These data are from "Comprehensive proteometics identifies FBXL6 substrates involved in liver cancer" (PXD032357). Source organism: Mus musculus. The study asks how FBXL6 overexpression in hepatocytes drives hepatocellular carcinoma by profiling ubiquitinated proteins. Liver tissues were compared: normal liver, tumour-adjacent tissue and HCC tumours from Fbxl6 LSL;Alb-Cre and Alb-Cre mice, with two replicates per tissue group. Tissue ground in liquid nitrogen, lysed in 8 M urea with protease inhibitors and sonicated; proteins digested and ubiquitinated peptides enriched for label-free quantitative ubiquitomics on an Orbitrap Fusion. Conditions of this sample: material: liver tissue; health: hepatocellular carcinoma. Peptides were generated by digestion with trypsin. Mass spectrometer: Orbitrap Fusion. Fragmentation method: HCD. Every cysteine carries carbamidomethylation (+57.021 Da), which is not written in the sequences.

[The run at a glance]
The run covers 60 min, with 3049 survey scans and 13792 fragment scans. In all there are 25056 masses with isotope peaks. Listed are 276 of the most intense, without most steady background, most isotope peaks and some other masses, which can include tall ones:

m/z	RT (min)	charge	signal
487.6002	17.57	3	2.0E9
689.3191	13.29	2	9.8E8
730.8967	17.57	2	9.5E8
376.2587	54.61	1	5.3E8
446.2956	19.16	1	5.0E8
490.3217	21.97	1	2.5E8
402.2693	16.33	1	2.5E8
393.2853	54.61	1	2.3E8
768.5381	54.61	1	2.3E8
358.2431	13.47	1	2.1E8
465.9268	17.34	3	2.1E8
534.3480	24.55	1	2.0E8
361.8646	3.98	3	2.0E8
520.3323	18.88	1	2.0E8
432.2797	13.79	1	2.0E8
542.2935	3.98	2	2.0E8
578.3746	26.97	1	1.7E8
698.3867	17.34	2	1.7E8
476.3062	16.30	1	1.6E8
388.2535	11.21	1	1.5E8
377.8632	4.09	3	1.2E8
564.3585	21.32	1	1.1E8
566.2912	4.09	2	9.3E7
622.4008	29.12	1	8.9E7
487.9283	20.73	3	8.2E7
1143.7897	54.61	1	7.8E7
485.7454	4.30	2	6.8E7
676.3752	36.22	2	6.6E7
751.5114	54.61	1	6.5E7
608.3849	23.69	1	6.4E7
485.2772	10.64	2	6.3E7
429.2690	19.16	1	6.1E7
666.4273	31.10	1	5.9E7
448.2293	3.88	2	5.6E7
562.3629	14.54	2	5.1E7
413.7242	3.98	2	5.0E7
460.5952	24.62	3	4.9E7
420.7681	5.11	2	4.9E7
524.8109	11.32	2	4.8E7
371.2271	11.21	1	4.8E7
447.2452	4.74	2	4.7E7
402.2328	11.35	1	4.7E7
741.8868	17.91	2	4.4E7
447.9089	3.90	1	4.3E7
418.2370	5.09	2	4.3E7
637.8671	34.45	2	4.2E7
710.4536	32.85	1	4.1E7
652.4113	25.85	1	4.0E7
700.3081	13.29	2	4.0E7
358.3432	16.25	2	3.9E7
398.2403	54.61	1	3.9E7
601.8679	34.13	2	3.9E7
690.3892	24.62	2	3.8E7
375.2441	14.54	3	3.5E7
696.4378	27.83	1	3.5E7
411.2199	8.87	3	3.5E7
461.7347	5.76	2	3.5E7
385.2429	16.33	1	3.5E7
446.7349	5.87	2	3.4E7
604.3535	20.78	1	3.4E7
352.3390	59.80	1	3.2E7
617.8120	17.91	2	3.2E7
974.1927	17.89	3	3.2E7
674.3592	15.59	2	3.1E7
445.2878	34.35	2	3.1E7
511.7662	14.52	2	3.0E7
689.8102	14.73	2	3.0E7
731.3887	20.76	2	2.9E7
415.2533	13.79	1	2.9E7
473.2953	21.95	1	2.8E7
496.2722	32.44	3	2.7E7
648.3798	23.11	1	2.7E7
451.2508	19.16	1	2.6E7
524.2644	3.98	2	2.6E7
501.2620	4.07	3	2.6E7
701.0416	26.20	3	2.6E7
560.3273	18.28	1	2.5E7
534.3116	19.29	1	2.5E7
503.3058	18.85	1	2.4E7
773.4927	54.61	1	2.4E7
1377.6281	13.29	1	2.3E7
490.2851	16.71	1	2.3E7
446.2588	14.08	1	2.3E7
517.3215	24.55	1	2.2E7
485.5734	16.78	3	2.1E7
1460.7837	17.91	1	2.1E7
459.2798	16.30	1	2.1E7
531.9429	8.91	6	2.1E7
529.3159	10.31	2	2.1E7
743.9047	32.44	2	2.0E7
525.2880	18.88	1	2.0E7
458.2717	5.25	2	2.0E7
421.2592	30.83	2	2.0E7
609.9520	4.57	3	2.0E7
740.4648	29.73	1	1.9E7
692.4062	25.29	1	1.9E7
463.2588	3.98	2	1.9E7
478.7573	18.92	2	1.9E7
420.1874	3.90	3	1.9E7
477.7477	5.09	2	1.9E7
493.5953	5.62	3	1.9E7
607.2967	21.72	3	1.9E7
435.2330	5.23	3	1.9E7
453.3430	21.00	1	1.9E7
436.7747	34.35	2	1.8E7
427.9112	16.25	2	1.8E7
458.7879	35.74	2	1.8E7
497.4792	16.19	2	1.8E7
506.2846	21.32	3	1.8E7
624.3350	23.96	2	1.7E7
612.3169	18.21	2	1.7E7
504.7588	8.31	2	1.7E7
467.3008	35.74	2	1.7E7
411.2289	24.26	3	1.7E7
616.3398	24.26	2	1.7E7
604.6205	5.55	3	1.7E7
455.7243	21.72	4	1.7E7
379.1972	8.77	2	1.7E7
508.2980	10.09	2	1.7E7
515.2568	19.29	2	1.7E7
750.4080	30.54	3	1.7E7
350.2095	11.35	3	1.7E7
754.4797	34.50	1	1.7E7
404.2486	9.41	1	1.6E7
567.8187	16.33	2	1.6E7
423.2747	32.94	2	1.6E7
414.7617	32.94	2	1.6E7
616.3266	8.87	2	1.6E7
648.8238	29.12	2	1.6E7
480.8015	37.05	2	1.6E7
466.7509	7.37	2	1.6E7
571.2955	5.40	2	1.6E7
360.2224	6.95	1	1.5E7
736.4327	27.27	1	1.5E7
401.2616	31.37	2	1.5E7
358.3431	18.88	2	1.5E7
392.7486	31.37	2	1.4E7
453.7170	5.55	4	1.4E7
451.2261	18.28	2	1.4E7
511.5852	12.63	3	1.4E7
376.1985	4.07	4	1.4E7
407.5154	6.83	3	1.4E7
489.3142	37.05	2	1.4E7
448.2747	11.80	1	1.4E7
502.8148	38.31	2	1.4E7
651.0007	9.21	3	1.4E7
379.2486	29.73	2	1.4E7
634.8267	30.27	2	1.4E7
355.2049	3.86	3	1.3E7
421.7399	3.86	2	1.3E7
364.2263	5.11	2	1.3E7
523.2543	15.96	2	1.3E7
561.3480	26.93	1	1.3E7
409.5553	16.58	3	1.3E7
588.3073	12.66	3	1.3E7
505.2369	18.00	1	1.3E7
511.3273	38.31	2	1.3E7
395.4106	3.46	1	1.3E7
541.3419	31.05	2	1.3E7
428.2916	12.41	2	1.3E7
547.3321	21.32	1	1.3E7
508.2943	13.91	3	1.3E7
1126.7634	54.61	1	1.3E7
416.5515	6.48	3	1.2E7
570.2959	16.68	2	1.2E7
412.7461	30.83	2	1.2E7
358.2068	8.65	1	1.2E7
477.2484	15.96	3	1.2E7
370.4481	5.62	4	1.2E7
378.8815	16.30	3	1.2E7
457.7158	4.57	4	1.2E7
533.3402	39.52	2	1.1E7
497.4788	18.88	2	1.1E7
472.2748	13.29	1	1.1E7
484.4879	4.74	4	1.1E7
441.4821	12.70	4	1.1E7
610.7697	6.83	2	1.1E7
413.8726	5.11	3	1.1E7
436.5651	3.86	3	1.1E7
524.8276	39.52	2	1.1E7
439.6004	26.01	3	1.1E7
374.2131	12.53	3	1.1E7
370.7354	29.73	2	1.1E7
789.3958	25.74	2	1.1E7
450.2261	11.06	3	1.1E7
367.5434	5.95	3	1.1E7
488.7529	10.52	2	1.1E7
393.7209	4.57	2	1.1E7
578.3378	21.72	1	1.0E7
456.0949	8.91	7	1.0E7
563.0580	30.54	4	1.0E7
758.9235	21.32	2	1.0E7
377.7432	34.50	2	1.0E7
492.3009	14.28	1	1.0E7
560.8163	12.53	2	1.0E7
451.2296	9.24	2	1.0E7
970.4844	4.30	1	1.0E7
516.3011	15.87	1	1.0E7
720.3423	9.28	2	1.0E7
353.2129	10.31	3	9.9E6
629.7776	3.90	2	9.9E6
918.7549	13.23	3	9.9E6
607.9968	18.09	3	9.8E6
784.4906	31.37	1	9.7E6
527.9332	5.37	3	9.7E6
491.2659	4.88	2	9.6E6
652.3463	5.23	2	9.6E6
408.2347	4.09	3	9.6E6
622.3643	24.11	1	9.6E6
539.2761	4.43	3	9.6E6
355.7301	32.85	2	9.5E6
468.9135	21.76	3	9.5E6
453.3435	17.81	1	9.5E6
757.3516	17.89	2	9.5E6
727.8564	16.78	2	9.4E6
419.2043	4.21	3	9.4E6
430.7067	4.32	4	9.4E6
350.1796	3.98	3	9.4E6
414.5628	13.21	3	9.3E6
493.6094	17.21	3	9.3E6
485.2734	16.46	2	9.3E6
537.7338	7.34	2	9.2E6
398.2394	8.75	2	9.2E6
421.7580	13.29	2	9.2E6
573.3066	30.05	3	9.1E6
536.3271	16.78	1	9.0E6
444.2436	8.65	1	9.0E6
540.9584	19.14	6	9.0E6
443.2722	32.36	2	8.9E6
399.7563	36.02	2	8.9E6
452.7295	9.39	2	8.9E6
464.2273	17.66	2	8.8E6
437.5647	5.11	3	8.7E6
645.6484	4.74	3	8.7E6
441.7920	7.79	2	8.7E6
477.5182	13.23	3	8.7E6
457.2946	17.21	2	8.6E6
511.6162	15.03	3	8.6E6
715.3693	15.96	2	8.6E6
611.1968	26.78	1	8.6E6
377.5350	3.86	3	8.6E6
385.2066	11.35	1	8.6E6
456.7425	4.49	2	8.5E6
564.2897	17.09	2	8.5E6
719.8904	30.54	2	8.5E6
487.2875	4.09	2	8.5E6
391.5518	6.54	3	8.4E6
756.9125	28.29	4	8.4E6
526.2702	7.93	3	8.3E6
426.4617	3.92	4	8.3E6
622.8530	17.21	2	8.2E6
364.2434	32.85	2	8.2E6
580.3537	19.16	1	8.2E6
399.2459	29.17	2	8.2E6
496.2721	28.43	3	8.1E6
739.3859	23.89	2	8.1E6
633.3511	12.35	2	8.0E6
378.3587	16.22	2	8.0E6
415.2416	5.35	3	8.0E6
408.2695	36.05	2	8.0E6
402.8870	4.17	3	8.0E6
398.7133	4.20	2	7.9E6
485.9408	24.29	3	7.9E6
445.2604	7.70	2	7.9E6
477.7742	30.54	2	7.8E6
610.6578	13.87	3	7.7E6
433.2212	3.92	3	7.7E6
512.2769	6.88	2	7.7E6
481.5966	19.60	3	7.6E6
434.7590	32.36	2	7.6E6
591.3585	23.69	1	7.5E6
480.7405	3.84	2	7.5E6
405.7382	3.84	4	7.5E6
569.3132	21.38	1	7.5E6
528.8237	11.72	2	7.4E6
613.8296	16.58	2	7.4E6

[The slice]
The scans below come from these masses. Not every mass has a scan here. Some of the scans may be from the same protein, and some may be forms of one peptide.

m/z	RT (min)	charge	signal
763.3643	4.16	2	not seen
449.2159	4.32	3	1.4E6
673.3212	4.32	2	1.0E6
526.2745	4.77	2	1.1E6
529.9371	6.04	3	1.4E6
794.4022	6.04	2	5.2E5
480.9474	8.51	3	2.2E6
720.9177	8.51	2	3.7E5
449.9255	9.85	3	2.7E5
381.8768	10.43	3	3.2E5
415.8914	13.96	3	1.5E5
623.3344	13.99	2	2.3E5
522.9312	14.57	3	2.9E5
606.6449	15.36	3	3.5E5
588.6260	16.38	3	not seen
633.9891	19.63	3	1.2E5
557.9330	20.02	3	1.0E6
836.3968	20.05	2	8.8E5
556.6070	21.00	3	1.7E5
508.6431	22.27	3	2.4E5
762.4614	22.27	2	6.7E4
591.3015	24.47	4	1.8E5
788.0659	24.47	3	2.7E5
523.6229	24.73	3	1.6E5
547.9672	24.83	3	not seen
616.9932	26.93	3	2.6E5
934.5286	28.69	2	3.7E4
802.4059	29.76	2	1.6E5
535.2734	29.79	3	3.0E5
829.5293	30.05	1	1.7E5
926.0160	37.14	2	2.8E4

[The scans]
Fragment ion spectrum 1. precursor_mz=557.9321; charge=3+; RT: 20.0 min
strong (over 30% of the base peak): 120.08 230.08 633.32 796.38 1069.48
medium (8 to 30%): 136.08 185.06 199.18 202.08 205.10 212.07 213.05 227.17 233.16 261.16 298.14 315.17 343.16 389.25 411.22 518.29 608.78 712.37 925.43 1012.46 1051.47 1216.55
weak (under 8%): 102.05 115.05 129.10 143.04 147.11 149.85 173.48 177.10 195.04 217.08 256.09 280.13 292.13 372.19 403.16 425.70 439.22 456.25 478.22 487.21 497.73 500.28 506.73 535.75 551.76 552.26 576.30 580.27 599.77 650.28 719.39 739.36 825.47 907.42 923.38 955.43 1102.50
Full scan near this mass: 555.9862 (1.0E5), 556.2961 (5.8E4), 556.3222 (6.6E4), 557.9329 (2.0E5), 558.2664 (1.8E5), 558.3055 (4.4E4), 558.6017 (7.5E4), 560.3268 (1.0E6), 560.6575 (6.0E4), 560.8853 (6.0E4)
Peptide call: DNILFGSEYDEK(gg)K
Probability correct: 0.98
From: ATP-binding cassette sub-family C member 2 (Abcc2, Q8VI47)
Annotated peaks: 102.05 (Imm-E); 120.08 (Imm-F); 129.10 (y1-H2O+); 136.08 (Imm-Y); 147.11 (y1+); 177.10 (int(FG-CO)); 199.18 (int(IL-CO)); 202.08 (a2+); 205.10 (int(FG)); 212.07 (b2-H2O+); 213.05 (b2-NH3+); 217.08 (int(SE)); 227.17 (int(IL)); 230.08 (b2+); 233.16 (int(LF-CO)); 261.16 (int(LF)); 292.13 (int(FGS)); 315.17 (a3+); 343.16 (b3+); 372.19 (int(EK(gg))); 389.25 (y2+); 439.22 (b4-NH3+); 456.25 (b4+); 487.21 (int(DEK(gg))); 497.73 (y7-H2O++); 500.28 (y3-H2O+); 506.73 (y7++); 518.29 (y3+); 552.26 (p-NH3+++); 599.77 (y9-H2O++); 608.78 (y9++); 633.32 (y4+); 650.28 (int(YDEK(gg))); 796.38 (y5+); 907.42 (y6-H2O+); 925.43 (y6+); 1012.46 (y7+); 1051.47 (y8-H2O+); 1069.48 (y8+); 1216.55 (y9+)

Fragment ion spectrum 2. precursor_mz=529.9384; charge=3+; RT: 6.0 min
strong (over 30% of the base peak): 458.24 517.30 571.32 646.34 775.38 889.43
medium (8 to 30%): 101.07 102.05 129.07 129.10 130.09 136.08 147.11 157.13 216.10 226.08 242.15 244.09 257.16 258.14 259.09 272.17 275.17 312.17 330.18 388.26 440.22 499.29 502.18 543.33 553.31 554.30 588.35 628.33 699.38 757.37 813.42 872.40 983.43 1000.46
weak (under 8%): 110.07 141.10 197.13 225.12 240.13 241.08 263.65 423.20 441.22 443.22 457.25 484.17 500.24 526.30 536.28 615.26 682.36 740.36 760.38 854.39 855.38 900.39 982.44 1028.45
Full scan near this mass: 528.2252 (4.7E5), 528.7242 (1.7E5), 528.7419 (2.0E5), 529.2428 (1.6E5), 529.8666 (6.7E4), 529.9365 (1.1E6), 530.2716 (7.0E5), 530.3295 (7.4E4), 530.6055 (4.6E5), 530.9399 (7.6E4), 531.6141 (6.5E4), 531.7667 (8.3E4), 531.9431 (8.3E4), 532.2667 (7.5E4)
Peptide call: K(gg)SQLQNEEELQK
Probability correct: 0.99
From: Cytochrome P450 4A14 (Cyp4a14, O35728)
Annotated peaks: 101.07 (Imm-Q); 102.05 (Imm-E); 129.10 (y1-H2O+); 130.09 (y1-NH3+); 147.11 (y1+); 216.10 (int(SQ)); 226.08 (int(NE-H2O)); 241.08 (int(EE-H2O)); 242.15 (int(QL)); 244.09 (int(NE)); 257.16 (y2-H2O+); 258.14 (y2-NH3+); 259.09 (int(EE)); 275.17 (y2+); 312.17 (b2-H2O+); 330.18 (b2+); 388.26 (y3+); 440.22 (b3-H2O+); 458.24 (b3+); 499.29 (y4-H2O+); 500.24 (y8-H2O++); 502.18 (int(NEEE)); 517.30 (y4+); 543.33 (a4+); 553.31 (b4-H2O+); 554.30 (b4-NH3+); 571.32 (b4+); 628.33 (y5-H2O+); 646.34 (y5+); 682.36 (b5-NH3+); 699.38 (b5+); 757.37 (y6-H2O+); 775.38 (y6+); 813.42 (b6+); 872.40 (y7-NH3+); 889.43 (y7+); 1000.46 (y8-NH3+)

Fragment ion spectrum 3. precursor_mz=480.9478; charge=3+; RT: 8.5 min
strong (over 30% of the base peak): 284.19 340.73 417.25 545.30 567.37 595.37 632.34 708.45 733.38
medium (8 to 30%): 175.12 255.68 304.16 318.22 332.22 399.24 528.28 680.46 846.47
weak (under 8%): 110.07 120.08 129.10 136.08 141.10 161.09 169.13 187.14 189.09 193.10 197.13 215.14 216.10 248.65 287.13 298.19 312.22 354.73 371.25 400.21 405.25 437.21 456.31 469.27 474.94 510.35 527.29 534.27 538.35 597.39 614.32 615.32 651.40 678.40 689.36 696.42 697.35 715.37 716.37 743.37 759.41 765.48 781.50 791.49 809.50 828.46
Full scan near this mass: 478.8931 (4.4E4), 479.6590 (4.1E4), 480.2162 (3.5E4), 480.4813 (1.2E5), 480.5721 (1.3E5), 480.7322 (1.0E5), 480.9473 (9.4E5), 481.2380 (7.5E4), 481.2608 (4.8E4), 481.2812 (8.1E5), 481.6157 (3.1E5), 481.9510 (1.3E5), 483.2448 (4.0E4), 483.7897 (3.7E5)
Peptide call: RK(gg)PVLTSQLER
Probability correct: 0.99
From: Aldehyde dehydrogenase family 16 member A1 (Aldh16a1, Q571I9)
Annotated peaks: 161.09 (int(TS-CO)); 169.13 (int(PV-CO)); 175.12 (y1+); 187.14 (int(LT-CO)); 189.09 (int(TS)); 197.13 (int(PV)); 215.14 (int(LT)); 216.10 (int(SQ)); 248.65 (b3++); 287.13 (y2-NH3+); 298.19 (b4++); 304.16 (y2+); 354.73 (b5++); 371.25 (a2+); 405.25 (b6++); 417.25 (y3+); 474.94 (p-H2O+++); 527.29 (y4-H2O+); 528.28 (y4-NH3+); 545.30 (y4+); 567.37 (a4+); 595.37 (b4+); 614.32 (y5-H2O+); 615.32 (y5-NH3+); 632.34 (y5+); 680.46 (a5+); 708.45 (b5+); 715.37 (y6-H2O+); 733.38 (y6+); 781.50 (a6+); 791.49 (b6-H2O+); 809.50 (b6+); 828.46 (y7-H2O+); 846.47 (y7+)

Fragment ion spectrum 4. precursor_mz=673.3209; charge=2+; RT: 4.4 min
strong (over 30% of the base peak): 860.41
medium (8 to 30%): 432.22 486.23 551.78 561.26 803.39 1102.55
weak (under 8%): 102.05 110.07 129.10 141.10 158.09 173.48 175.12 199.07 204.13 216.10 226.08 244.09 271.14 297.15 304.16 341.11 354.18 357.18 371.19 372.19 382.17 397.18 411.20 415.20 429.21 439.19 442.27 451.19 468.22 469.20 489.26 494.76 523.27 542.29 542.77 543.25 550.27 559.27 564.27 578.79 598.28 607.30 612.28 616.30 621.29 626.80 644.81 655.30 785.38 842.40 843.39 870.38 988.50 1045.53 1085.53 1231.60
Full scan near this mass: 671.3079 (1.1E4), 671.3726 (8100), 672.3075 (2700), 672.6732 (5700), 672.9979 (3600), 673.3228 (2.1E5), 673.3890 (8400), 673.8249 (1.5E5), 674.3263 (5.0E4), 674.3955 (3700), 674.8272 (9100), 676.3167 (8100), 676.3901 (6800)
Peptide call: NEK(gg)GEIEQER
Probability correct: 0.99
From: Plasma membrane calcium-transporting ATPase 2 (Atp2b2, Q9R0K7) (or a close relative)
Annotated peaks: 102.05 (Imm-E); 158.09 (y1-NH3+); 175.12 (y1+); 216.10 (a2+); 226.08 (b2-H2O+); 244.09 (b2+); 304.16 (y2+); 354.18 (int(EK(gg)-H2O)); 371.19 (int(IEQ)); 372.19 (int(EK(gg))); 411.20 (int(EK(gg)G-H2O)); 415.20 (y3-NH3+); 429.21 (int(EK(gg)G)); 432.22 (y3+); 468.22 (b3-H2O+); 469.20 (b3-NH3+); 486.23 (b3+); 542.29 (int(K(gg)GEI)); 542.77 (y8-H2O++); 543.25 (b4+); 551.78 (y8++); 561.26 (y4+); 607.30 (y9-H2O++); 616.30 (y9++); 785.38 (b6+); 803.39 (y6+); 842.40 (y7-H2O+); 843.39 (y7-NH3+); 860.41 (y7+); 1102.55 (y8+); 1231.60 (y9+)

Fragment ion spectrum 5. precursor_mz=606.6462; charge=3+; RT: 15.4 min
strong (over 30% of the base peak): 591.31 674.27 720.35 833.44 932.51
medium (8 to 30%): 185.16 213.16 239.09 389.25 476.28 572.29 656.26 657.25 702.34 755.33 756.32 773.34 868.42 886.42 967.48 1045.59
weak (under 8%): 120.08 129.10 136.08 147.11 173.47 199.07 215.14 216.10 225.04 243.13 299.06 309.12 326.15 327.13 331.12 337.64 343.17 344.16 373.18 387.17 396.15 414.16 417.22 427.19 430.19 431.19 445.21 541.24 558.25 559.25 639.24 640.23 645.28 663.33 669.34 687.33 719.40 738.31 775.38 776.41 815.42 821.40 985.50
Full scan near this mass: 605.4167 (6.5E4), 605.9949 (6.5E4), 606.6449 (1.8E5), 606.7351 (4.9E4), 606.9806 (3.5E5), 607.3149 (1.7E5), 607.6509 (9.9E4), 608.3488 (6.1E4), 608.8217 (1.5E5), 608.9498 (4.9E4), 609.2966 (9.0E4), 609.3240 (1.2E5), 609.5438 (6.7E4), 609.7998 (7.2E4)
Peptide call: QSQSQDVLVLEDSK(gg)K
Probability correct: 0.99
From: ATP-binding cassette sub-family C member 2 (Abcc2, Q8VI47)
Annotated peaks: 129.10 (y1-H2O+); 147.11 (y1+); 185.16 (int(VL-CO)); 199.07 (b2-NH3+); 213.16 (int(VL)); 215.14 (int(LE-CO)); 216.10 (b2+); 243.13 (int(LE)); 326.15 (b3-H2O+); 327.13 (b3-NH3+); 331.12 (int(SQD)); 344.16 (b3+); 389.25 (y2+); 414.16 (b4-NH3+); 417.22 (y6++); 427.19 (int(DSK(gg)-H2O)); 430.19 (int(SQDV)); 431.19 (b4+); 445.21 (int(DSK(gg))); 476.28 (y3+); 541.24 (b5-H2O+); 559.25 (b5+); 591.31 (y4+); 656.26 (b6-H2O+); 657.25 (b6-NH3+); 674.27 (b6+); 702.34 (y5-H2O+); 720.35 (y5+); 755.33 (b7-H2O+); 756.32 (b7-NH3+); 773.34 (b7+); 815.42 (y6-H2O+); 833.44 (y6+); 868.42 (b8-H2O+); 886.42 (b8+); 932.51 (y7+); 967.48 (b9-H2O+); 985.50 (b9+); 1045.59 (y8+)

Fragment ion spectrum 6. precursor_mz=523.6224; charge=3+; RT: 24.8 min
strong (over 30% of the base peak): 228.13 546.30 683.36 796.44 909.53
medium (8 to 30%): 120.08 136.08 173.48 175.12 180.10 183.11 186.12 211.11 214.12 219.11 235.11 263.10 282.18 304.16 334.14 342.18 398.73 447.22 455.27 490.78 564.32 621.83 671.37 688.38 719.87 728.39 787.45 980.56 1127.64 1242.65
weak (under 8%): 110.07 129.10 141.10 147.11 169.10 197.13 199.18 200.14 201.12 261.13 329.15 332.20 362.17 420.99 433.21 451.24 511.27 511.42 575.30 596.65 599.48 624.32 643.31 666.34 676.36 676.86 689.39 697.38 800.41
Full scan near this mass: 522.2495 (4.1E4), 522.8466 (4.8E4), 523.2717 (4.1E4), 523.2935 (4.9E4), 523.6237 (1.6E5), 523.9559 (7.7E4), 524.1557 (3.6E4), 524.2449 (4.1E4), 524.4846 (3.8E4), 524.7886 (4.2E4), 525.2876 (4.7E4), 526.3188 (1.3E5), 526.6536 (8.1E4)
Peptide call: LNVDFALIHK(gg)ER
Probability correct: 0.99
From: Ribose-phosphate pyrophosphokinase 1 (Prps1, Q9D7G0)
Annotated peaks: 110.07 (Imm-H); 120.08 (Imm-F); 175.12 (y1+); 186.12 (int(NV-CO)); 200.14 (a2+); 211.11 (b2-NH3+); 214.12 (int(NV)); 219.11 (int(FA)); 228.13 (b2+); 235.11 (int(DF-CO)); 263.10 (int(DF)); 304.16 (y2+); 329.15 (int(NVD)); 332.20 (int(FAL)); 334.14 (int(DFA)); 342.18 (y4++); 362.17 (int(VDF)); 398.73 (y5++); 433.21 (int(VDFA)); 447.22 (int(DFAL)); 455.27 (y6++); 490.78 (y7++); 546.30 (y3+); 564.32 (y8++); 621.83 (y9++); 643.31 (b6-NH3+); 666.34 (y4-NH3+); 671.37 (y10++); 683.36 (y4+); 719.87 (y11-NH3++); 728.39 (y11++); 796.44 (y5+); 909.53 (y6+); 980.56 (y7+); 1127.64 (y8+); 1242.65 (y9+)

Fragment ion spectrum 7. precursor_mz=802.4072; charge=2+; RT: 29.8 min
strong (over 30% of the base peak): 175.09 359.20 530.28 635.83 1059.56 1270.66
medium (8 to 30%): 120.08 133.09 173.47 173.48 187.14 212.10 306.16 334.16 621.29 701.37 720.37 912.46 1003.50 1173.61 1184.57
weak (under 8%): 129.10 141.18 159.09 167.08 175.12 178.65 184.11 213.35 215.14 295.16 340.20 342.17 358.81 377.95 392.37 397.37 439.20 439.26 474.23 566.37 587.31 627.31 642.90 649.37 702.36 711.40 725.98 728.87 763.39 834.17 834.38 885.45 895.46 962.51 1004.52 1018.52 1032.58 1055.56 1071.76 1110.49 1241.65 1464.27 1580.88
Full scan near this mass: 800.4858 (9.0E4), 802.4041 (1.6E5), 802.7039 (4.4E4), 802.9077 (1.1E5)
Peptide call: FWPNPK(gg)VFDPSR
Probability correct: 0.99
From: Cytochrome P450 4A14 (Cyp4a14, O35728)
Annotated peaks: 120.08 (Imm-F); 159.09 (Imm-W); 175.12 (y1+); 184.11 (int(PN-CO)); 212.10 (int(PN)); 306.16 (a2+); 334.16 (b2+); 340.20 (int(PK(gg))); 342.17 (y3-NH3+); 359.20 (y3+); 439.26 (int(PK(gg)V)); 474.23 (y4+); 530.28 (y8++); 587.31 (y9++); 621.29 (y5+); 635.83 (y10++); 701.37 (int(PK(gg)VFD)); 702.36 (y6-H2O+); 720.37 (y6+); 728.87 (y11++); 962.51 (y7+); 1059.56 (y8+); 1173.61 (y9+); 1270.66 (y10+)

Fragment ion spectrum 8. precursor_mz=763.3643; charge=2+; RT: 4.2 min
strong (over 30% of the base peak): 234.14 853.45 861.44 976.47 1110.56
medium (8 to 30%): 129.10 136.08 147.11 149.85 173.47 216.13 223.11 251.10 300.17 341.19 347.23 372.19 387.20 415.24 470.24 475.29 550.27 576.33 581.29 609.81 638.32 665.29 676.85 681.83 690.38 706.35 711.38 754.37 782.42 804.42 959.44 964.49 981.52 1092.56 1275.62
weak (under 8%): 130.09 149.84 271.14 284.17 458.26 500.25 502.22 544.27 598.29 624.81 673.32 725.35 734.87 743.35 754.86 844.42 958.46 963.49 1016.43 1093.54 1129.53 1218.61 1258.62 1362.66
Peptide call: YSGK(gg)DGNNTQLSK
Probability correct: 0.99
From: Protein S100-A11 (S100a11, P50543)
Annotated peaks: 129.10 (y1-H2O+); 130.09 (y1-NH3+); 136.08 (Imm-Y); 147.11 (y1+); 216.13 (y2-H2O+); 223.11 (a2+); 234.14 (y2+); 251.10 (b2+); 300.17 (int(GK(gg))); 347.23 (y3+); 387.20 (int(SGK(gg))); 458.26 (y4-NH3+); 475.29 (y4+); 550.27 (b4+); 576.33 (y5+); 609.81 (y10++); 638.32 (y11++); 665.29 (b5+); 673.32 (y12-NH3++); 681.83 (y12++); 690.38 (y6+); 754.86 (p-NH3++); 804.42 (y7+); 844.42 (y8-NH3+); 861.44 (y8+); 958.46 (y9-H2O+); 959.44 (y9-NH3+); 976.47 (y9+); 1218.61 (y10+); 1275.62 (y11+); 1362.66 (y12+)

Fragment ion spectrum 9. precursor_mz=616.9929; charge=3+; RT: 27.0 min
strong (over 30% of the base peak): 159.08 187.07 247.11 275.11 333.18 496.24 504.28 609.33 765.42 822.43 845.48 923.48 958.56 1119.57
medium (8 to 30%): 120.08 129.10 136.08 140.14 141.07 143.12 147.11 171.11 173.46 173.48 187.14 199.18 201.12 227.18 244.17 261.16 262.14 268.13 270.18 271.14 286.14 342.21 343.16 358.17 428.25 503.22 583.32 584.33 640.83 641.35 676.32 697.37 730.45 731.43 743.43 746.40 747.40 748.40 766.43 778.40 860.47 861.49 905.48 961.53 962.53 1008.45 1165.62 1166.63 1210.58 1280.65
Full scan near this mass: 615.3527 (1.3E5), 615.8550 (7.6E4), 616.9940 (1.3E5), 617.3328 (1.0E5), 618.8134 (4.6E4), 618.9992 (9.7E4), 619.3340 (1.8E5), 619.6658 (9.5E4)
Peptide call: GEVGLLDK(gg)TGGVLYADK
Probability correct: 0.99
From: Peroxisomal sarcosine oxidase (Pipox, Q9D826)
Annotated peaks: 129.10 (y1-H2O+); 136.08 (Imm-Y); 143.12 (int(GL-CO)); 147.11 (y1+); 159.08 (a2+); 171.11 (int(GL)); 187.07 (b2+); 199.18 (int(LL-CO)); 227.18 (int(LL)); 262.14 (y2+); 268.13 (b3-H2O+); 270.18 (int(VGL)); 286.14 (b3+); 333.18 (y3+); 343.16 (b4+); 496.24 (y4+); 583.32 (y10++); 609.33 (y5+); 640.83 (y11++); 697.37 (y12++); 747.40 (y7-H2O+); 765.42 (y7+); 822.43 (y8+); 905.48 (y9-H2O+); 923.48 (y9+); 1165.62 (y10+); 1280.65 (y11+)

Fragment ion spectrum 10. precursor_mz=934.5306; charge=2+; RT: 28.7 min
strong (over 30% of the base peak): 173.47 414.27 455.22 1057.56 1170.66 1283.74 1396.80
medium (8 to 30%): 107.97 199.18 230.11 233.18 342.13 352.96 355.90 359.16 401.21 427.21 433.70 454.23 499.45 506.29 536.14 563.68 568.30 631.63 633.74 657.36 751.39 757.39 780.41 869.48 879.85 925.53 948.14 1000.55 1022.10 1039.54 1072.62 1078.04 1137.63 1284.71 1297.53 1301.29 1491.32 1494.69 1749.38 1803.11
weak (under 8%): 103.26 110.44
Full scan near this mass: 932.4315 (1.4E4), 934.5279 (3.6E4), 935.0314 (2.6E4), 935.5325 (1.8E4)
Peptide call: QTELLLLGTK(gg)ENPGLK
Probability correct: 0.99
From: Peroxisomal sarcosine oxidase (Pipox, Q9D826)
Annotated peaks: 230.11 (b2+); 342.13 (b3-NH3+); 359.16 (b3+); 401.21 (int(GTK(gg))); 414.27 (y4+); 454.23 (b4-H2O+); 455.22 (b4-NH3+); 568.30 (b5-NH3+); 657.36 (y6+); 925.53 (p-H2O++); 1000.55 (y8+); 1039.54 (y9-H2O+); 1057.56 (y9+); 1170.66 (y10+); 1283.74 (y11+); 1396.80 (y12+)

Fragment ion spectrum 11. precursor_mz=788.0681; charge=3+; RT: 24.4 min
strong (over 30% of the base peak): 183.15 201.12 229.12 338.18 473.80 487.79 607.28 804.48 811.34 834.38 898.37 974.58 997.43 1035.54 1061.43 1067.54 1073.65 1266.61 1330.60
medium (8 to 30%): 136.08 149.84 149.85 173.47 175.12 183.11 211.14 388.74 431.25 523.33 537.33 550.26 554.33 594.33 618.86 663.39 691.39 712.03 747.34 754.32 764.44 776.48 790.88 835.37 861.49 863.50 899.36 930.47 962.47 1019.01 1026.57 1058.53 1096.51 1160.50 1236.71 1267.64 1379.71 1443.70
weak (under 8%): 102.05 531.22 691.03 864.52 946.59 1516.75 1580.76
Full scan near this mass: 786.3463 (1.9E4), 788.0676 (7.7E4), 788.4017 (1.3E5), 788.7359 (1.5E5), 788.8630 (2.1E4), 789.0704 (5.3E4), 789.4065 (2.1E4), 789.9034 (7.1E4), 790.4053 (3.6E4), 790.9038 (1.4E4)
Peptide call: VEPITK(gg)HIGLVYSGM(ox)GPDYR
Probability correct: 0.99
From: Proteasome subunit alpha type-2 (Psma2, P49722)
Annotated peaks: 102.05 (Imm-E); 136.08 (Imm-Y); 175.12 (y1+); 183.15 (int(PI-CO)); 201.12 (a2+); 211.14 (int(PI)); 229.12 (b2+); 338.18 (y2+); 531.22 (y9++); 550.26 (y4+); 554.33 (int(PITK(gg))); 594.33 (int(ITK(gg)H)); 607.28 (y5+); 691.39 (int(PITK(gg)H)); 712.03 (y18+++); 747.34 (y7-CH4SO+); 754.32 (y6+); 764.44 (b6-H2O+); 790.88 (y14++); 804.48 (int(PITK(gg)HI)); 811.34 (y7+); 834.38 (y8-CH4SO+); 898.37 (y8+); 930.47 (y16-CH4SO++); 962.47 (y16++); 997.43 (y9-CH4SO+); 1019.01 (y17++); 1035.54 (y18-CH4SO++); 1058.53 (y18-H2O++); 1061.43 (y9+); 1067.54 (y18++); 1096.51 (y10-CH4SO+); 1160.50 (y10+); 1266.61 (y12-CH4SO+); 1330.60 (y12+); 1443.70 (y13+); 1516.75 (y14-CH4SO+); 1580.76 (y14+)

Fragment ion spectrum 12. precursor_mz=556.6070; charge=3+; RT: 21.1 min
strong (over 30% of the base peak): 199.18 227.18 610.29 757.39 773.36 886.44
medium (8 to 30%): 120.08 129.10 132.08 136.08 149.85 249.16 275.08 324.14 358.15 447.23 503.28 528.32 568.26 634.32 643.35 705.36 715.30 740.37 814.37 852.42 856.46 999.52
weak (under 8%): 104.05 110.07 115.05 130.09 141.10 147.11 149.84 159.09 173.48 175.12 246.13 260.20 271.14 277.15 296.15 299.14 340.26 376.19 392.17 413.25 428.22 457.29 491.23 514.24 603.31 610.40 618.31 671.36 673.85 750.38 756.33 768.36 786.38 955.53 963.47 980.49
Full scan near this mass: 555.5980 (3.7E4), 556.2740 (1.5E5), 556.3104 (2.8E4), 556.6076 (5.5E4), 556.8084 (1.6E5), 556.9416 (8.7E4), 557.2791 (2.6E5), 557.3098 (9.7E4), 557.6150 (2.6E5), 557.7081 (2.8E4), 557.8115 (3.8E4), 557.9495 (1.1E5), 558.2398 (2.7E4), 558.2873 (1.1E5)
Peptide call: NCIGK(gg)QFAMNELK with an M+1 precursor
Probability correct: 0.99
From: Cytochrome P450 4A14 (Cyp4a14, O35728) (or a close relative)
Annotated peaks: 104.05 (Imm-M); 120.08 (Imm-F); 129.10 (y1-H2O+); 130.09 (y1-NH3+); 147.11 (y1+); 260.20 (y2+); 275.08 (b2+); 503.28 (y4+); 634.32 (y5+); 705.36 (y6+); 768.36 (y12-NH3++); 852.42 (y7+); 963.47 (y8-NH3+); 980.49 (y8+)

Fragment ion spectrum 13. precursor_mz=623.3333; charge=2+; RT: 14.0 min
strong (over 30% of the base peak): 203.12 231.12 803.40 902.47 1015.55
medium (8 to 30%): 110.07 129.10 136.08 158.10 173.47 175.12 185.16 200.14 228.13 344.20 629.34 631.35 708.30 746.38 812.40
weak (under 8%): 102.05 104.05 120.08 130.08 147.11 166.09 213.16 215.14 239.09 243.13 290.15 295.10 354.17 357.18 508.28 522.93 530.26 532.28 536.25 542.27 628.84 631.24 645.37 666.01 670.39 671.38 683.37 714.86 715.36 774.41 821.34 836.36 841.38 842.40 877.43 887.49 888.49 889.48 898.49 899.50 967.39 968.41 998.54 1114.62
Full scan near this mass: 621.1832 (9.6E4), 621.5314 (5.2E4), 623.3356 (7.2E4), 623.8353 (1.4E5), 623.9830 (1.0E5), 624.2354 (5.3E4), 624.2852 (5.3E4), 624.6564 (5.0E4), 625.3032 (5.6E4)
Peptide call: MVLVGDVK(gg)DR
Probability correct: 0.99
From: Ribose-phosphate pyrophosphokinase 1 (Prps1, Q9D7G0) (or a close relative)
Annotated peaks: 104.05 (Imm-M); 175.12 (y1+); 185.16 (int(VL-CO)); 203.12 (a2+); 213.16 (int(VL)); 231.12 (b2+); 290.15 (y2+); 344.20 (b3+); 508.28 (y8++); 532.28 (y3+); 631.35 (y4+); 746.38 (y5+); 803.40 (y6+); 902.47 (y7+); 1015.55 (y8+); 1114.62 (y9+)

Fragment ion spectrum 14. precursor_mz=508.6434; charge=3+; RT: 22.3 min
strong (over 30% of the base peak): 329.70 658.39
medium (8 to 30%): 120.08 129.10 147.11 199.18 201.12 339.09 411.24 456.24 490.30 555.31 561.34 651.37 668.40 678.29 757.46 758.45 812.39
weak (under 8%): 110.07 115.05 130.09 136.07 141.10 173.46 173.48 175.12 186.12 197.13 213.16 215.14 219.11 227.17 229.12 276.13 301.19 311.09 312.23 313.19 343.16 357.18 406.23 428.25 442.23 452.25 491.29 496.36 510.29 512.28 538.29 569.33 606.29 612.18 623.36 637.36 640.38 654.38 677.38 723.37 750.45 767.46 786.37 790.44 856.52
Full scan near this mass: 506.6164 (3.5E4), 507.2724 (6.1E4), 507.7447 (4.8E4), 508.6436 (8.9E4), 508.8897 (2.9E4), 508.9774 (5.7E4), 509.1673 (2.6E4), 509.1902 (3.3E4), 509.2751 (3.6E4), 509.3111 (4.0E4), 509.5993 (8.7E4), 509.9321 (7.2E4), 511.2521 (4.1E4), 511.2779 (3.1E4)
Peptide call: IENVVLVVPAK(gg)TK
Probability correct: 0.98
From: Xaa-Pro aminopeptidase 1 (Xpnpep1, Q6P1B1)
Annotated peaks: 129.10 (y1-H2O+); 130.09 (y1-NH3+); 147.11 (y1+); 197.13 (int(VP)); 213.16 (int(VL)); 215.14 (a2+); 312.23 (int(VVL)); 313.19 (int(NVV)); 329.70 (y5++); 343.16 (int(ENV)); 357.18 (b3+); 411.24 (int(PAK(gg))); 428.25 (a4+); 442.23 (int(ENVV)); 456.24 (b4+); 490.30 (y3+); 512.28 (int(PAK(gg)T)); 538.29 (b5-NH3+); 555.31 (b5+); 561.34 (y4+); 640.38 (y5-H2O+); 651.37 (b6-NH3+); 658.39 (y5+); 668.40 (b6+); 750.45 (b7-NH3+); 757.46 (y6+); 767.46 (b7+); 856.52 (y7+)

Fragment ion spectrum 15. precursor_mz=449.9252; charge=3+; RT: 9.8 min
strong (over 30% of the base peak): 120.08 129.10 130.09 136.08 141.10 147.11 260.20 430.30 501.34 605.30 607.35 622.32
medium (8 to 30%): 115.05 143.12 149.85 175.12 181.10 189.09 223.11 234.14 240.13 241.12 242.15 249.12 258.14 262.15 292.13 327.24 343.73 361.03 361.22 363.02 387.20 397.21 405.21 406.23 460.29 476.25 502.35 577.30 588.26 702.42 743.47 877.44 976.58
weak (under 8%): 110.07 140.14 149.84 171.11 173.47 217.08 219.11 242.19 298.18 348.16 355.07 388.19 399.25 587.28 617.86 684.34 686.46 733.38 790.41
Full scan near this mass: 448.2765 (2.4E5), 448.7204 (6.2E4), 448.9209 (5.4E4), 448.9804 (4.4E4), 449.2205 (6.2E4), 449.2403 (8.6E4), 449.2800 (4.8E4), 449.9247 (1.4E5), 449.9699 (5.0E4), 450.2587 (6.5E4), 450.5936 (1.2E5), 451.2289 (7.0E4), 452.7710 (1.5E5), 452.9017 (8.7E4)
Peptide call: KEFAEK(gg)AGIIK
Probability correct: 0.99
From: Trafficking protein particle complex subunit 13 (Trappc13, Q3TIR1)
Annotated peaks: 120.08 (Imm-F); 129.10 (y1-H2O+); 130.09 (y1-NH3+); 143.12 (int(GI-CO)); 147.11 (y1+); 171.11 (int(GI)); 219.11 (int(FA)); 240.13 (b2-H2O+); 241.12 (b2-NH3+); 242.15 (int(AGI)); 242.19 (y2-H2O+); 258.14 (b2+); 260.20 (y2+); 348.16 (int(EFA)); 388.19 (b3-NH3+); 405.21 (b3+); 430.30 (y4+); 476.25 (b4+); 501.34 (y5+); 577.30 (a5+); 587.28 (b5-H2O+); 588.26 (b5-NH3+); 605.30 (b5+); 743.47 (y6+)

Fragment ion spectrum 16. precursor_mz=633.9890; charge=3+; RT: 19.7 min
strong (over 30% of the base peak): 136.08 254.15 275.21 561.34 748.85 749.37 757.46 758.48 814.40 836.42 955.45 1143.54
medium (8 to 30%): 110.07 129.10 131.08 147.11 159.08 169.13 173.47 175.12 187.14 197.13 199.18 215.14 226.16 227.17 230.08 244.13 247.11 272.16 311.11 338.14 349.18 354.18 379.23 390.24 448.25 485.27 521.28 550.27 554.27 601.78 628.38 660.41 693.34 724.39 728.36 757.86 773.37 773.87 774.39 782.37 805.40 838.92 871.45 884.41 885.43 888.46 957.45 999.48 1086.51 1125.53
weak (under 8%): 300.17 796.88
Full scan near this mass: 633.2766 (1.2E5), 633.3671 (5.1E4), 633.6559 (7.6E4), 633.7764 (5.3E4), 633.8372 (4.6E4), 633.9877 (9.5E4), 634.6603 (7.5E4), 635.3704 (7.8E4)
Peptide call: GTILEK(gg)GSYSDLMDKK with an M+1 precursor
Probability correct: 0.99
From: ATP-binding cassette sub-family C member 2 (Abcc2, Q8VI47)
Annotated peaks: 129.10 (y1-H2O+); 131.08 (a2+); 136.08 (Imm-Y); 147.11 (y1+); 159.08 (b2+); 187.14 (int(TI-CO)); 197.13 (int(TI-H2O)); 199.18 (int(IL-CO)); 215.14 (int(TI)); 227.17 (int(IL)); 244.13 (int(DK)); 254.15 (b3-H2O+); 272.16 (b3+); 275.21 (y2+); 300.17 (int(K(gg)G)); 390.24 (y3+); 485.27 (int(LEK(gg))); 521.28 (y4+); 693.34 (y11++); 748.85 (y12-H2O++); 757.86 (y12++); 805.40 (y13-H2O++); 814.40 (y13++); 836.42 (y7+); 999.48 (y8+); 1086.51 (y9+); 1125.53 (y10-H2O+); 1143.54 (y10+)

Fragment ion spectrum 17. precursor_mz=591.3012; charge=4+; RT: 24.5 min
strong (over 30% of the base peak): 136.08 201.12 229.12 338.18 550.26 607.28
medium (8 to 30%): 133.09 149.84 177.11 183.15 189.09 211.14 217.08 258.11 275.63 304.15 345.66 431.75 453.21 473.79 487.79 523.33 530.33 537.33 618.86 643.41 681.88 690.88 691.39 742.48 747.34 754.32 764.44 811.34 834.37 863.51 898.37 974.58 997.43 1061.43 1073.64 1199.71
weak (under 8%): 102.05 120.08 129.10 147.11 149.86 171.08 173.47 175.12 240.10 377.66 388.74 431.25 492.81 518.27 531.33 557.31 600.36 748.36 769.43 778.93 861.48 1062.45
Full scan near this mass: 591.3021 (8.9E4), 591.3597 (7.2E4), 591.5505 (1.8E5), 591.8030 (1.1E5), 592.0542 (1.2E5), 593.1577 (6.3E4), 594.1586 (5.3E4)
The same neutral mass as scan 11, in a different charge state and at about the same time. The peaks in common include that scan's y1+, y2+, y4+, y5+, y6+, y7+, y8+ and y9+.
Peptide call: VEPITK(gg)HIGLVYSGM(ox)GPDYR
Probability correct: 0.99
From: Proteasome subunit alpha type-2 (Psma2, P49722)
Annotated peaks: 102.05 (Imm-E); 136.08 (Imm-Y); 175.12 (y1+); 183.15 (int(PI-CO)); 201.12 (a2+); 211.14 (int(PI)); 229.12 (b2+); 275.63 (y4++); 304.15 (y5++); 338.18 (y2+); 345.66 (y6-CH4SO++); 377.66 (y6++); 453.21 (y3+); 550.26 (y4+); 607.28 (y5+); 691.39 (int(PITK(gg)H)); 747.34 (y7-CH4SO+); 754.32 (y6+); 811.34 (y7+); 834.37 (y8-CH4SO+); 898.37 (y8+); 997.43 (y9-CH4SO+); 1061.43 (y9+)

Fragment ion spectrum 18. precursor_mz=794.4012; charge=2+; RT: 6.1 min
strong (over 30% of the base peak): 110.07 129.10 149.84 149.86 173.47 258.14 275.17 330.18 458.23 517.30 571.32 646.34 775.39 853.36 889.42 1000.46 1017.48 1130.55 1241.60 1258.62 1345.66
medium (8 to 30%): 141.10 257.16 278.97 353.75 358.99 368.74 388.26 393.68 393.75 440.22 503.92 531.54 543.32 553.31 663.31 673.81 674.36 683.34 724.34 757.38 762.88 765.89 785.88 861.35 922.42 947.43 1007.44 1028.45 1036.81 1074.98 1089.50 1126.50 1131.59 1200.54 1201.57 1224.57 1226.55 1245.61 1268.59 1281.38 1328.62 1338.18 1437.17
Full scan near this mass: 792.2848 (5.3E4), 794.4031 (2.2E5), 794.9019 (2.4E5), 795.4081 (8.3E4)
The same neutral mass as scan 2, at another charge and at about the same time. The peaks in common include scan 2's b3+, b4+, y2+, y3+, y4+, y5+, y6+ and y7+.
Peptide call: K(gg)SQLQNEEELQK
Probability correct: 0.99
From: Cytochrome P450 4A14 (Cyp4a14, O35728)
Annotated peaks: 129.10 (y1-H2O+); 257.16 (y2-H2O+); 258.14 (y2-NH3+); 275.17 (y2+); 330.18 (b2+); 388.26 (y3+); 440.22 (b3-H2O+); 458.23 (b3+); 517.30 (y4+); 543.32 (a4+); 553.31 (b4-H2O+); 571.32 (b4+); 646.34 (y5+); 757.38 (y6-H2O+); 775.39 (y6+); 785.88 (p-NH3++); 889.42 (y7+); 1000.46 (y8-NH3+); 1017.48 (y8+); 1130.55 (y9+); 1200.54 (b9+); 1241.60 (y10-NH3+); 1258.62 (y10+); 1328.62 (y11-NH3+); 1345.66 (y11+)

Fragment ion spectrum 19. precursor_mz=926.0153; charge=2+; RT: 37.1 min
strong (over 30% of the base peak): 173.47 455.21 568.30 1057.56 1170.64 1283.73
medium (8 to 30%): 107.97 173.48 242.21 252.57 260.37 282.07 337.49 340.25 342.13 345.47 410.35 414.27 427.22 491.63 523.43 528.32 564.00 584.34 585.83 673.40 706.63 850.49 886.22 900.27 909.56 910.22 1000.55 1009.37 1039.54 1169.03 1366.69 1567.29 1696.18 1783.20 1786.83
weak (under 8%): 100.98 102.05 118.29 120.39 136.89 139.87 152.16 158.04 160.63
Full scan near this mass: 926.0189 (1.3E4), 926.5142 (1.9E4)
Compared with scan 10, this peptide measures about 17.03 Da lighter. Recurring here: scan 10's y4+, y8+, y9+, y10+ and y11+. Moved by the same mass: scan 10's b3+ to 342.13.
Peptide call: (pyro)-QTELLLLGTK(gg)ENPGLK
Probability correct: 0.98
From: Peroxisomal sarcosine oxidase (Pipox, Q9D826)
Annotated peaks: 102.05 (Imm-E); 342.13 (b3+); 414.27 (y4+); 427.22 (a4+); 455.21 (b4+); 528.32 (y5+); 568.30 (b5+); 585.83 (y10++); 1000.55 (y8+); 1039.54 (y9-H2O+); 1057.56 (y9+); 1170.64 (y10+); 1283.73 (y11+)

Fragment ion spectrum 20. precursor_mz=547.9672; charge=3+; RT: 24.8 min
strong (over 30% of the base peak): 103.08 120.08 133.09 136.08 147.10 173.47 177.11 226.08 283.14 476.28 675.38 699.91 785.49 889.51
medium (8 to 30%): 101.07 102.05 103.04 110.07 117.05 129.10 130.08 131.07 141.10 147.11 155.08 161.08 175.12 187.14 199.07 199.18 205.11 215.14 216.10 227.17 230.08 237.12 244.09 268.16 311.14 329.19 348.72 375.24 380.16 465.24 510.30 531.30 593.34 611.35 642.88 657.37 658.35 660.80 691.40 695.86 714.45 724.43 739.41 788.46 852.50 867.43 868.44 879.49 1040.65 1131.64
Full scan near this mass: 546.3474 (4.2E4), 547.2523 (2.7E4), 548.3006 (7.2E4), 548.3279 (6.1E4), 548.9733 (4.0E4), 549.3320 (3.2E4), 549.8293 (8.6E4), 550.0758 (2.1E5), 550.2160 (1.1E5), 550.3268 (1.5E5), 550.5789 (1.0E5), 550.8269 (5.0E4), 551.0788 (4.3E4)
Peptide call: ENPGLK(gg)TIQATLSR
Probability correct: 0.99
From: Peroxisomal sarcosine oxidase (Pipox, Q9D826)
Annotated peaks: 101.07 (Imm-Q); 102.05 (a1+); 175.12 (y1+); 216.10 (a2+); 226.08 (b2-H2O+); 244.09 (b2+); 268.16 (int(PGL)); 329.19 (y6-H2O++); 375.24 (y3+); 380.16 (b4-H2O+); 476.28 (y4+); 510.30 (int(PGLK(gg))); 611.35 (int(PGLK(gg)T)); 657.37 (y6-H2O+); 658.35 (y6-NH3+); 675.38 (y6+); 691.40 (y12-NH3++); 699.91 (y12++); 788.46 (y7+); 889.51 (y8+); 1131.64 (y9+)

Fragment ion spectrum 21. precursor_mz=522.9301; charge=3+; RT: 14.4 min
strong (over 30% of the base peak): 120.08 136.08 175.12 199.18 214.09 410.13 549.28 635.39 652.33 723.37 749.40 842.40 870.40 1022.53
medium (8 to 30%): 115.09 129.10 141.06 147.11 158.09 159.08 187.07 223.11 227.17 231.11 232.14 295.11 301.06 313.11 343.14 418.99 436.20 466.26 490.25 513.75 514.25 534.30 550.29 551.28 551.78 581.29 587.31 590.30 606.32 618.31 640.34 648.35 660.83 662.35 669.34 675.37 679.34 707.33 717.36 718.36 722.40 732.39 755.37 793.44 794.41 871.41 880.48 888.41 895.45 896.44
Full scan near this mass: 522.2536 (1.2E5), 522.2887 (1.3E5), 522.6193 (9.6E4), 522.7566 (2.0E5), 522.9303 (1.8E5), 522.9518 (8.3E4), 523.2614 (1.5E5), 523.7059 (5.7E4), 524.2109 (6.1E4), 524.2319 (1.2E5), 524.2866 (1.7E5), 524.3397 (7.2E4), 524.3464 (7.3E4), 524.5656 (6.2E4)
Peptide call: DATK(gg)AATAAADFTAK
Probability correct: 0.99
From: Serine-threonine kinase receptor-associated protein (Strap, Q9Z1Z2)
Annotated peaks: 120.08 (Imm-F); 129.10 (y1-H2O+); 147.11 (y1+); 159.08 (a2+); 187.07 (b2+); 466.26 (y4+); 581.29 (y5+); 640.34 (y12++); 652.33 (y6+); 723.37 (y7+); 755.37 (b7-H2O+); 794.41 (y8+); 895.45 (y9+)

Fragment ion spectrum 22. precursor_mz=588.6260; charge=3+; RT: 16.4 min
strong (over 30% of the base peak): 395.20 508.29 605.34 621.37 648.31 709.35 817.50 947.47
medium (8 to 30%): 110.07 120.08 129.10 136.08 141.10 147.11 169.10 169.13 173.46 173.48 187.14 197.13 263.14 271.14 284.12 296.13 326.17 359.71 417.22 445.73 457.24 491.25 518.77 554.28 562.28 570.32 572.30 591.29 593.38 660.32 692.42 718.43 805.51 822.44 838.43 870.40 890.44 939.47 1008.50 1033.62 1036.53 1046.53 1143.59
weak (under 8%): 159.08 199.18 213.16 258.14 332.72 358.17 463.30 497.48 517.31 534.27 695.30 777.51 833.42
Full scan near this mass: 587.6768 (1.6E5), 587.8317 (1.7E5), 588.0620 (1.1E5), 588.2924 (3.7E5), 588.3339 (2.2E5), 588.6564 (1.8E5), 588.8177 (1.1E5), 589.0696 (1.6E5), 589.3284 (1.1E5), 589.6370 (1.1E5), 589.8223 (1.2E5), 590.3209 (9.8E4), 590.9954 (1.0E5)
Peptide call: APGDTAK(gg)DALFASQEK with an M+1 precursor
Probability correct: 0.99
From: Peroxisomal biogenesis factor 19 (Pex19, Q8VCI5)
Annotated peaks: 120.08 (Imm-F); 129.10 (y1-H2O+); 141.10 (a2+); 147.11 (y1+); 169.10 (b2+); 258.14 (y2-H2O+); 491.25 (y4+); 562.28 (y5+); 709.35 (y6+); 822.44 (y7+); 870.40 (b8+); 1008.50 (y9+)

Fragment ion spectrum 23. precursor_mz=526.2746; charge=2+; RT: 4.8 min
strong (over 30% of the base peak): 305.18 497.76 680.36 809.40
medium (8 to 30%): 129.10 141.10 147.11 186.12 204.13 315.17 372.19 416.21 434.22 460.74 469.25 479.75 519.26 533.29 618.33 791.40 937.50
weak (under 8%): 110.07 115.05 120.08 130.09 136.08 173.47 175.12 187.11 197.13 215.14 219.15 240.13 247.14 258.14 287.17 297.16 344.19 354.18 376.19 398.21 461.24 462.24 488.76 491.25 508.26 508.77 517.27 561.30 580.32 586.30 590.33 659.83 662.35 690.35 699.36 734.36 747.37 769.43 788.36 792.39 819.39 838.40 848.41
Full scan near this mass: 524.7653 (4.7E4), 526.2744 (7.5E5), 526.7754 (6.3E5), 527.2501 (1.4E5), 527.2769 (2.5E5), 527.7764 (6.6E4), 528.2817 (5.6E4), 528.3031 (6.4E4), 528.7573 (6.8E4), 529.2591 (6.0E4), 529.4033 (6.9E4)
Peptide call: K(gg)EFVETGK
Probability correct: 0.99
From: ATP-binding cassette sub-family C member 2 (Abcc2, Q8VI47)
Annotated peaks: 120.08 (Imm-F); 129.10 (y1-H2O+); 130.09 (y1-NH3+); 147.11 (y1+); 186.12 (y2-H2O+); 187.11 (y2-NH3+); 204.13 (y2+); 219.15 (int(FV-CO)); 247.14 (int(FV)); 258.14 (y5-H2O++); 287.17 (y3-H2O+); 305.18 (y3+); 344.19 (a2+); 354.18 (b2-H2O+); 372.19 (b2+); 376.19 (int(EFV)); 416.21 (y4-H2O+); 434.22 (y4+); 517.27 (p-H2O++); 519.26 (b3+); 533.29 (y5+); 590.33 (a4+); 618.33 (b4+); 662.35 (y6-H2O+); 680.36 (y6+); 747.37 (b5+); 791.40 (y7-H2O+); 809.40 (y7+); 848.41 (b6+)

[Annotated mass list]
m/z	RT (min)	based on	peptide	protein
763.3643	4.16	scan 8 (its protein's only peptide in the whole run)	YSGK(gg)DGNNTQLSK	S100a11 (rests on one peptide)
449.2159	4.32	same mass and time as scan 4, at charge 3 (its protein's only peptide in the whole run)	NEK(gg)GEIEQER	Atp2b2 (or a close relative) (rests on one peptide)
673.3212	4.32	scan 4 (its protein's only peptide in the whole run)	NEK(gg)GEIEQER	Atp2b2 (or a close relative) (rests on one peptide)
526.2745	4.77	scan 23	K(gg)EFVETGK	Abcc2
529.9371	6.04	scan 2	K(gg)SQLQNEEELQK	Cyp4a14
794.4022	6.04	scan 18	K(gg)SQLQNEEELQK	Cyp4a14
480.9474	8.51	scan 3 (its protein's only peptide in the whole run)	RK(gg)PVLTSQLER	Aldh16a1 (rests on one peptide)
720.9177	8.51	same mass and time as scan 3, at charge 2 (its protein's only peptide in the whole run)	RK(gg)PVLTSQLER	Aldh16a1 (rests on one peptide)
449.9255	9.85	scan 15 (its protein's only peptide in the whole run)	KEFAEK(gg)AGIIK	Trappc13 (rests on one peptide)
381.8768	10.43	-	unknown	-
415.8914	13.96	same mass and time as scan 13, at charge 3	MVLVGDVK(gg)DR	Prps1 (or a close relative)
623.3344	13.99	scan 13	MVLVGDVK(gg)DR	Prps1 (or a close relative)
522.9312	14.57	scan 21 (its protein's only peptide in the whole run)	DATK(gg)AATAAADFTAK	Strap (rests on one peptide)
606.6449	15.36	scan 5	QSQSQDVLVLEDSK(gg)K	Abcc2
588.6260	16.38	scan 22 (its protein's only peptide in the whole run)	APGDTAK(gg)DALFASQEK with an M+1 precursor	Pex19 (rests on one peptide)
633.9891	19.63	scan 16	GTILEK(gg)GSYSDLMDKK with an M+1 precursor	Abcc2
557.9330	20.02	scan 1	DNILFGSEYDEK(gg)K	Abcc2
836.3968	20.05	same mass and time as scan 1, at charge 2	DNILFGSEYDEK(gg)K	Abcc2
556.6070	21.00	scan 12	NCIGK(gg)QFAMNELK with an M+1 precursor	Cyp4a14 (or a close relative)
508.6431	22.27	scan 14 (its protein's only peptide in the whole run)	IENVVLVVPAK(gg)TK	Xpnpep1 (rests on one peptide)
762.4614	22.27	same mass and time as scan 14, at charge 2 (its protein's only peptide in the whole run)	IENVVLVVPAK(gg)TK	Xpnpep1 (rests on one peptide)
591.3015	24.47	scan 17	VEPITK(gg)HIGLVYSGM(ox)GPDYR	Psma2
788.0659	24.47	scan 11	VEPITK(gg)HIGLVYSGM(ox)GPDYR	Psma2
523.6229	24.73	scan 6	LNVDFALIHK(gg)ER	Prps1
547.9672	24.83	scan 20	ENPGLK(gg)TIQATLSR	Pipox
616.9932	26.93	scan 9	GEVGLLDK(gg)TGGVLYADK	Pipox
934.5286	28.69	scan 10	QTELLLLGTK(gg)ENPGLK	Pipox
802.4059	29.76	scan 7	FWPNPK(gg)VFDPSR	Cyp4a14
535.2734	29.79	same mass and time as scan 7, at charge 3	FWPNPK(gg)VFDPSR	Cyp4a14
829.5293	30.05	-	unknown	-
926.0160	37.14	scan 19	(pyro)-QTELLLLGTK(gg)ENPGLK	Pipox

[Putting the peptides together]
- Scans 1, 5, 16 and 23: 4 peptides of ATP-binding cassette sub-family C member 2 (Abcc2, Q8VI47). These scans cover residues 278-292, 715-727, 835-850 and 952-959 of its 1543 residues.
- Scans 2, 7, 12 and 18: 3 peptides of Cytochrome P450 4A14 (Cyp4a14, O35728). These scans cover residues 268-279, 421-432 and 453-465 of its 507 residues. 1 of the peptides could also come from a close relative.
- Scans 6 and 13: 2 peptides of Ribose-phosphate pyrophosphokinase 1 (Prps1, Q9D7G0). These scans cover residues 185-196 and 205-214 of its 318 residues. 1 of the peptides could also come from a close relative.
- Scans 9, 10, 19 and 20: 3 peptides of Peroxisomal sarcosine oxidase (Pipox, Q9D826). These scans cover residues 89-112 and 137-153 of its 390 residues.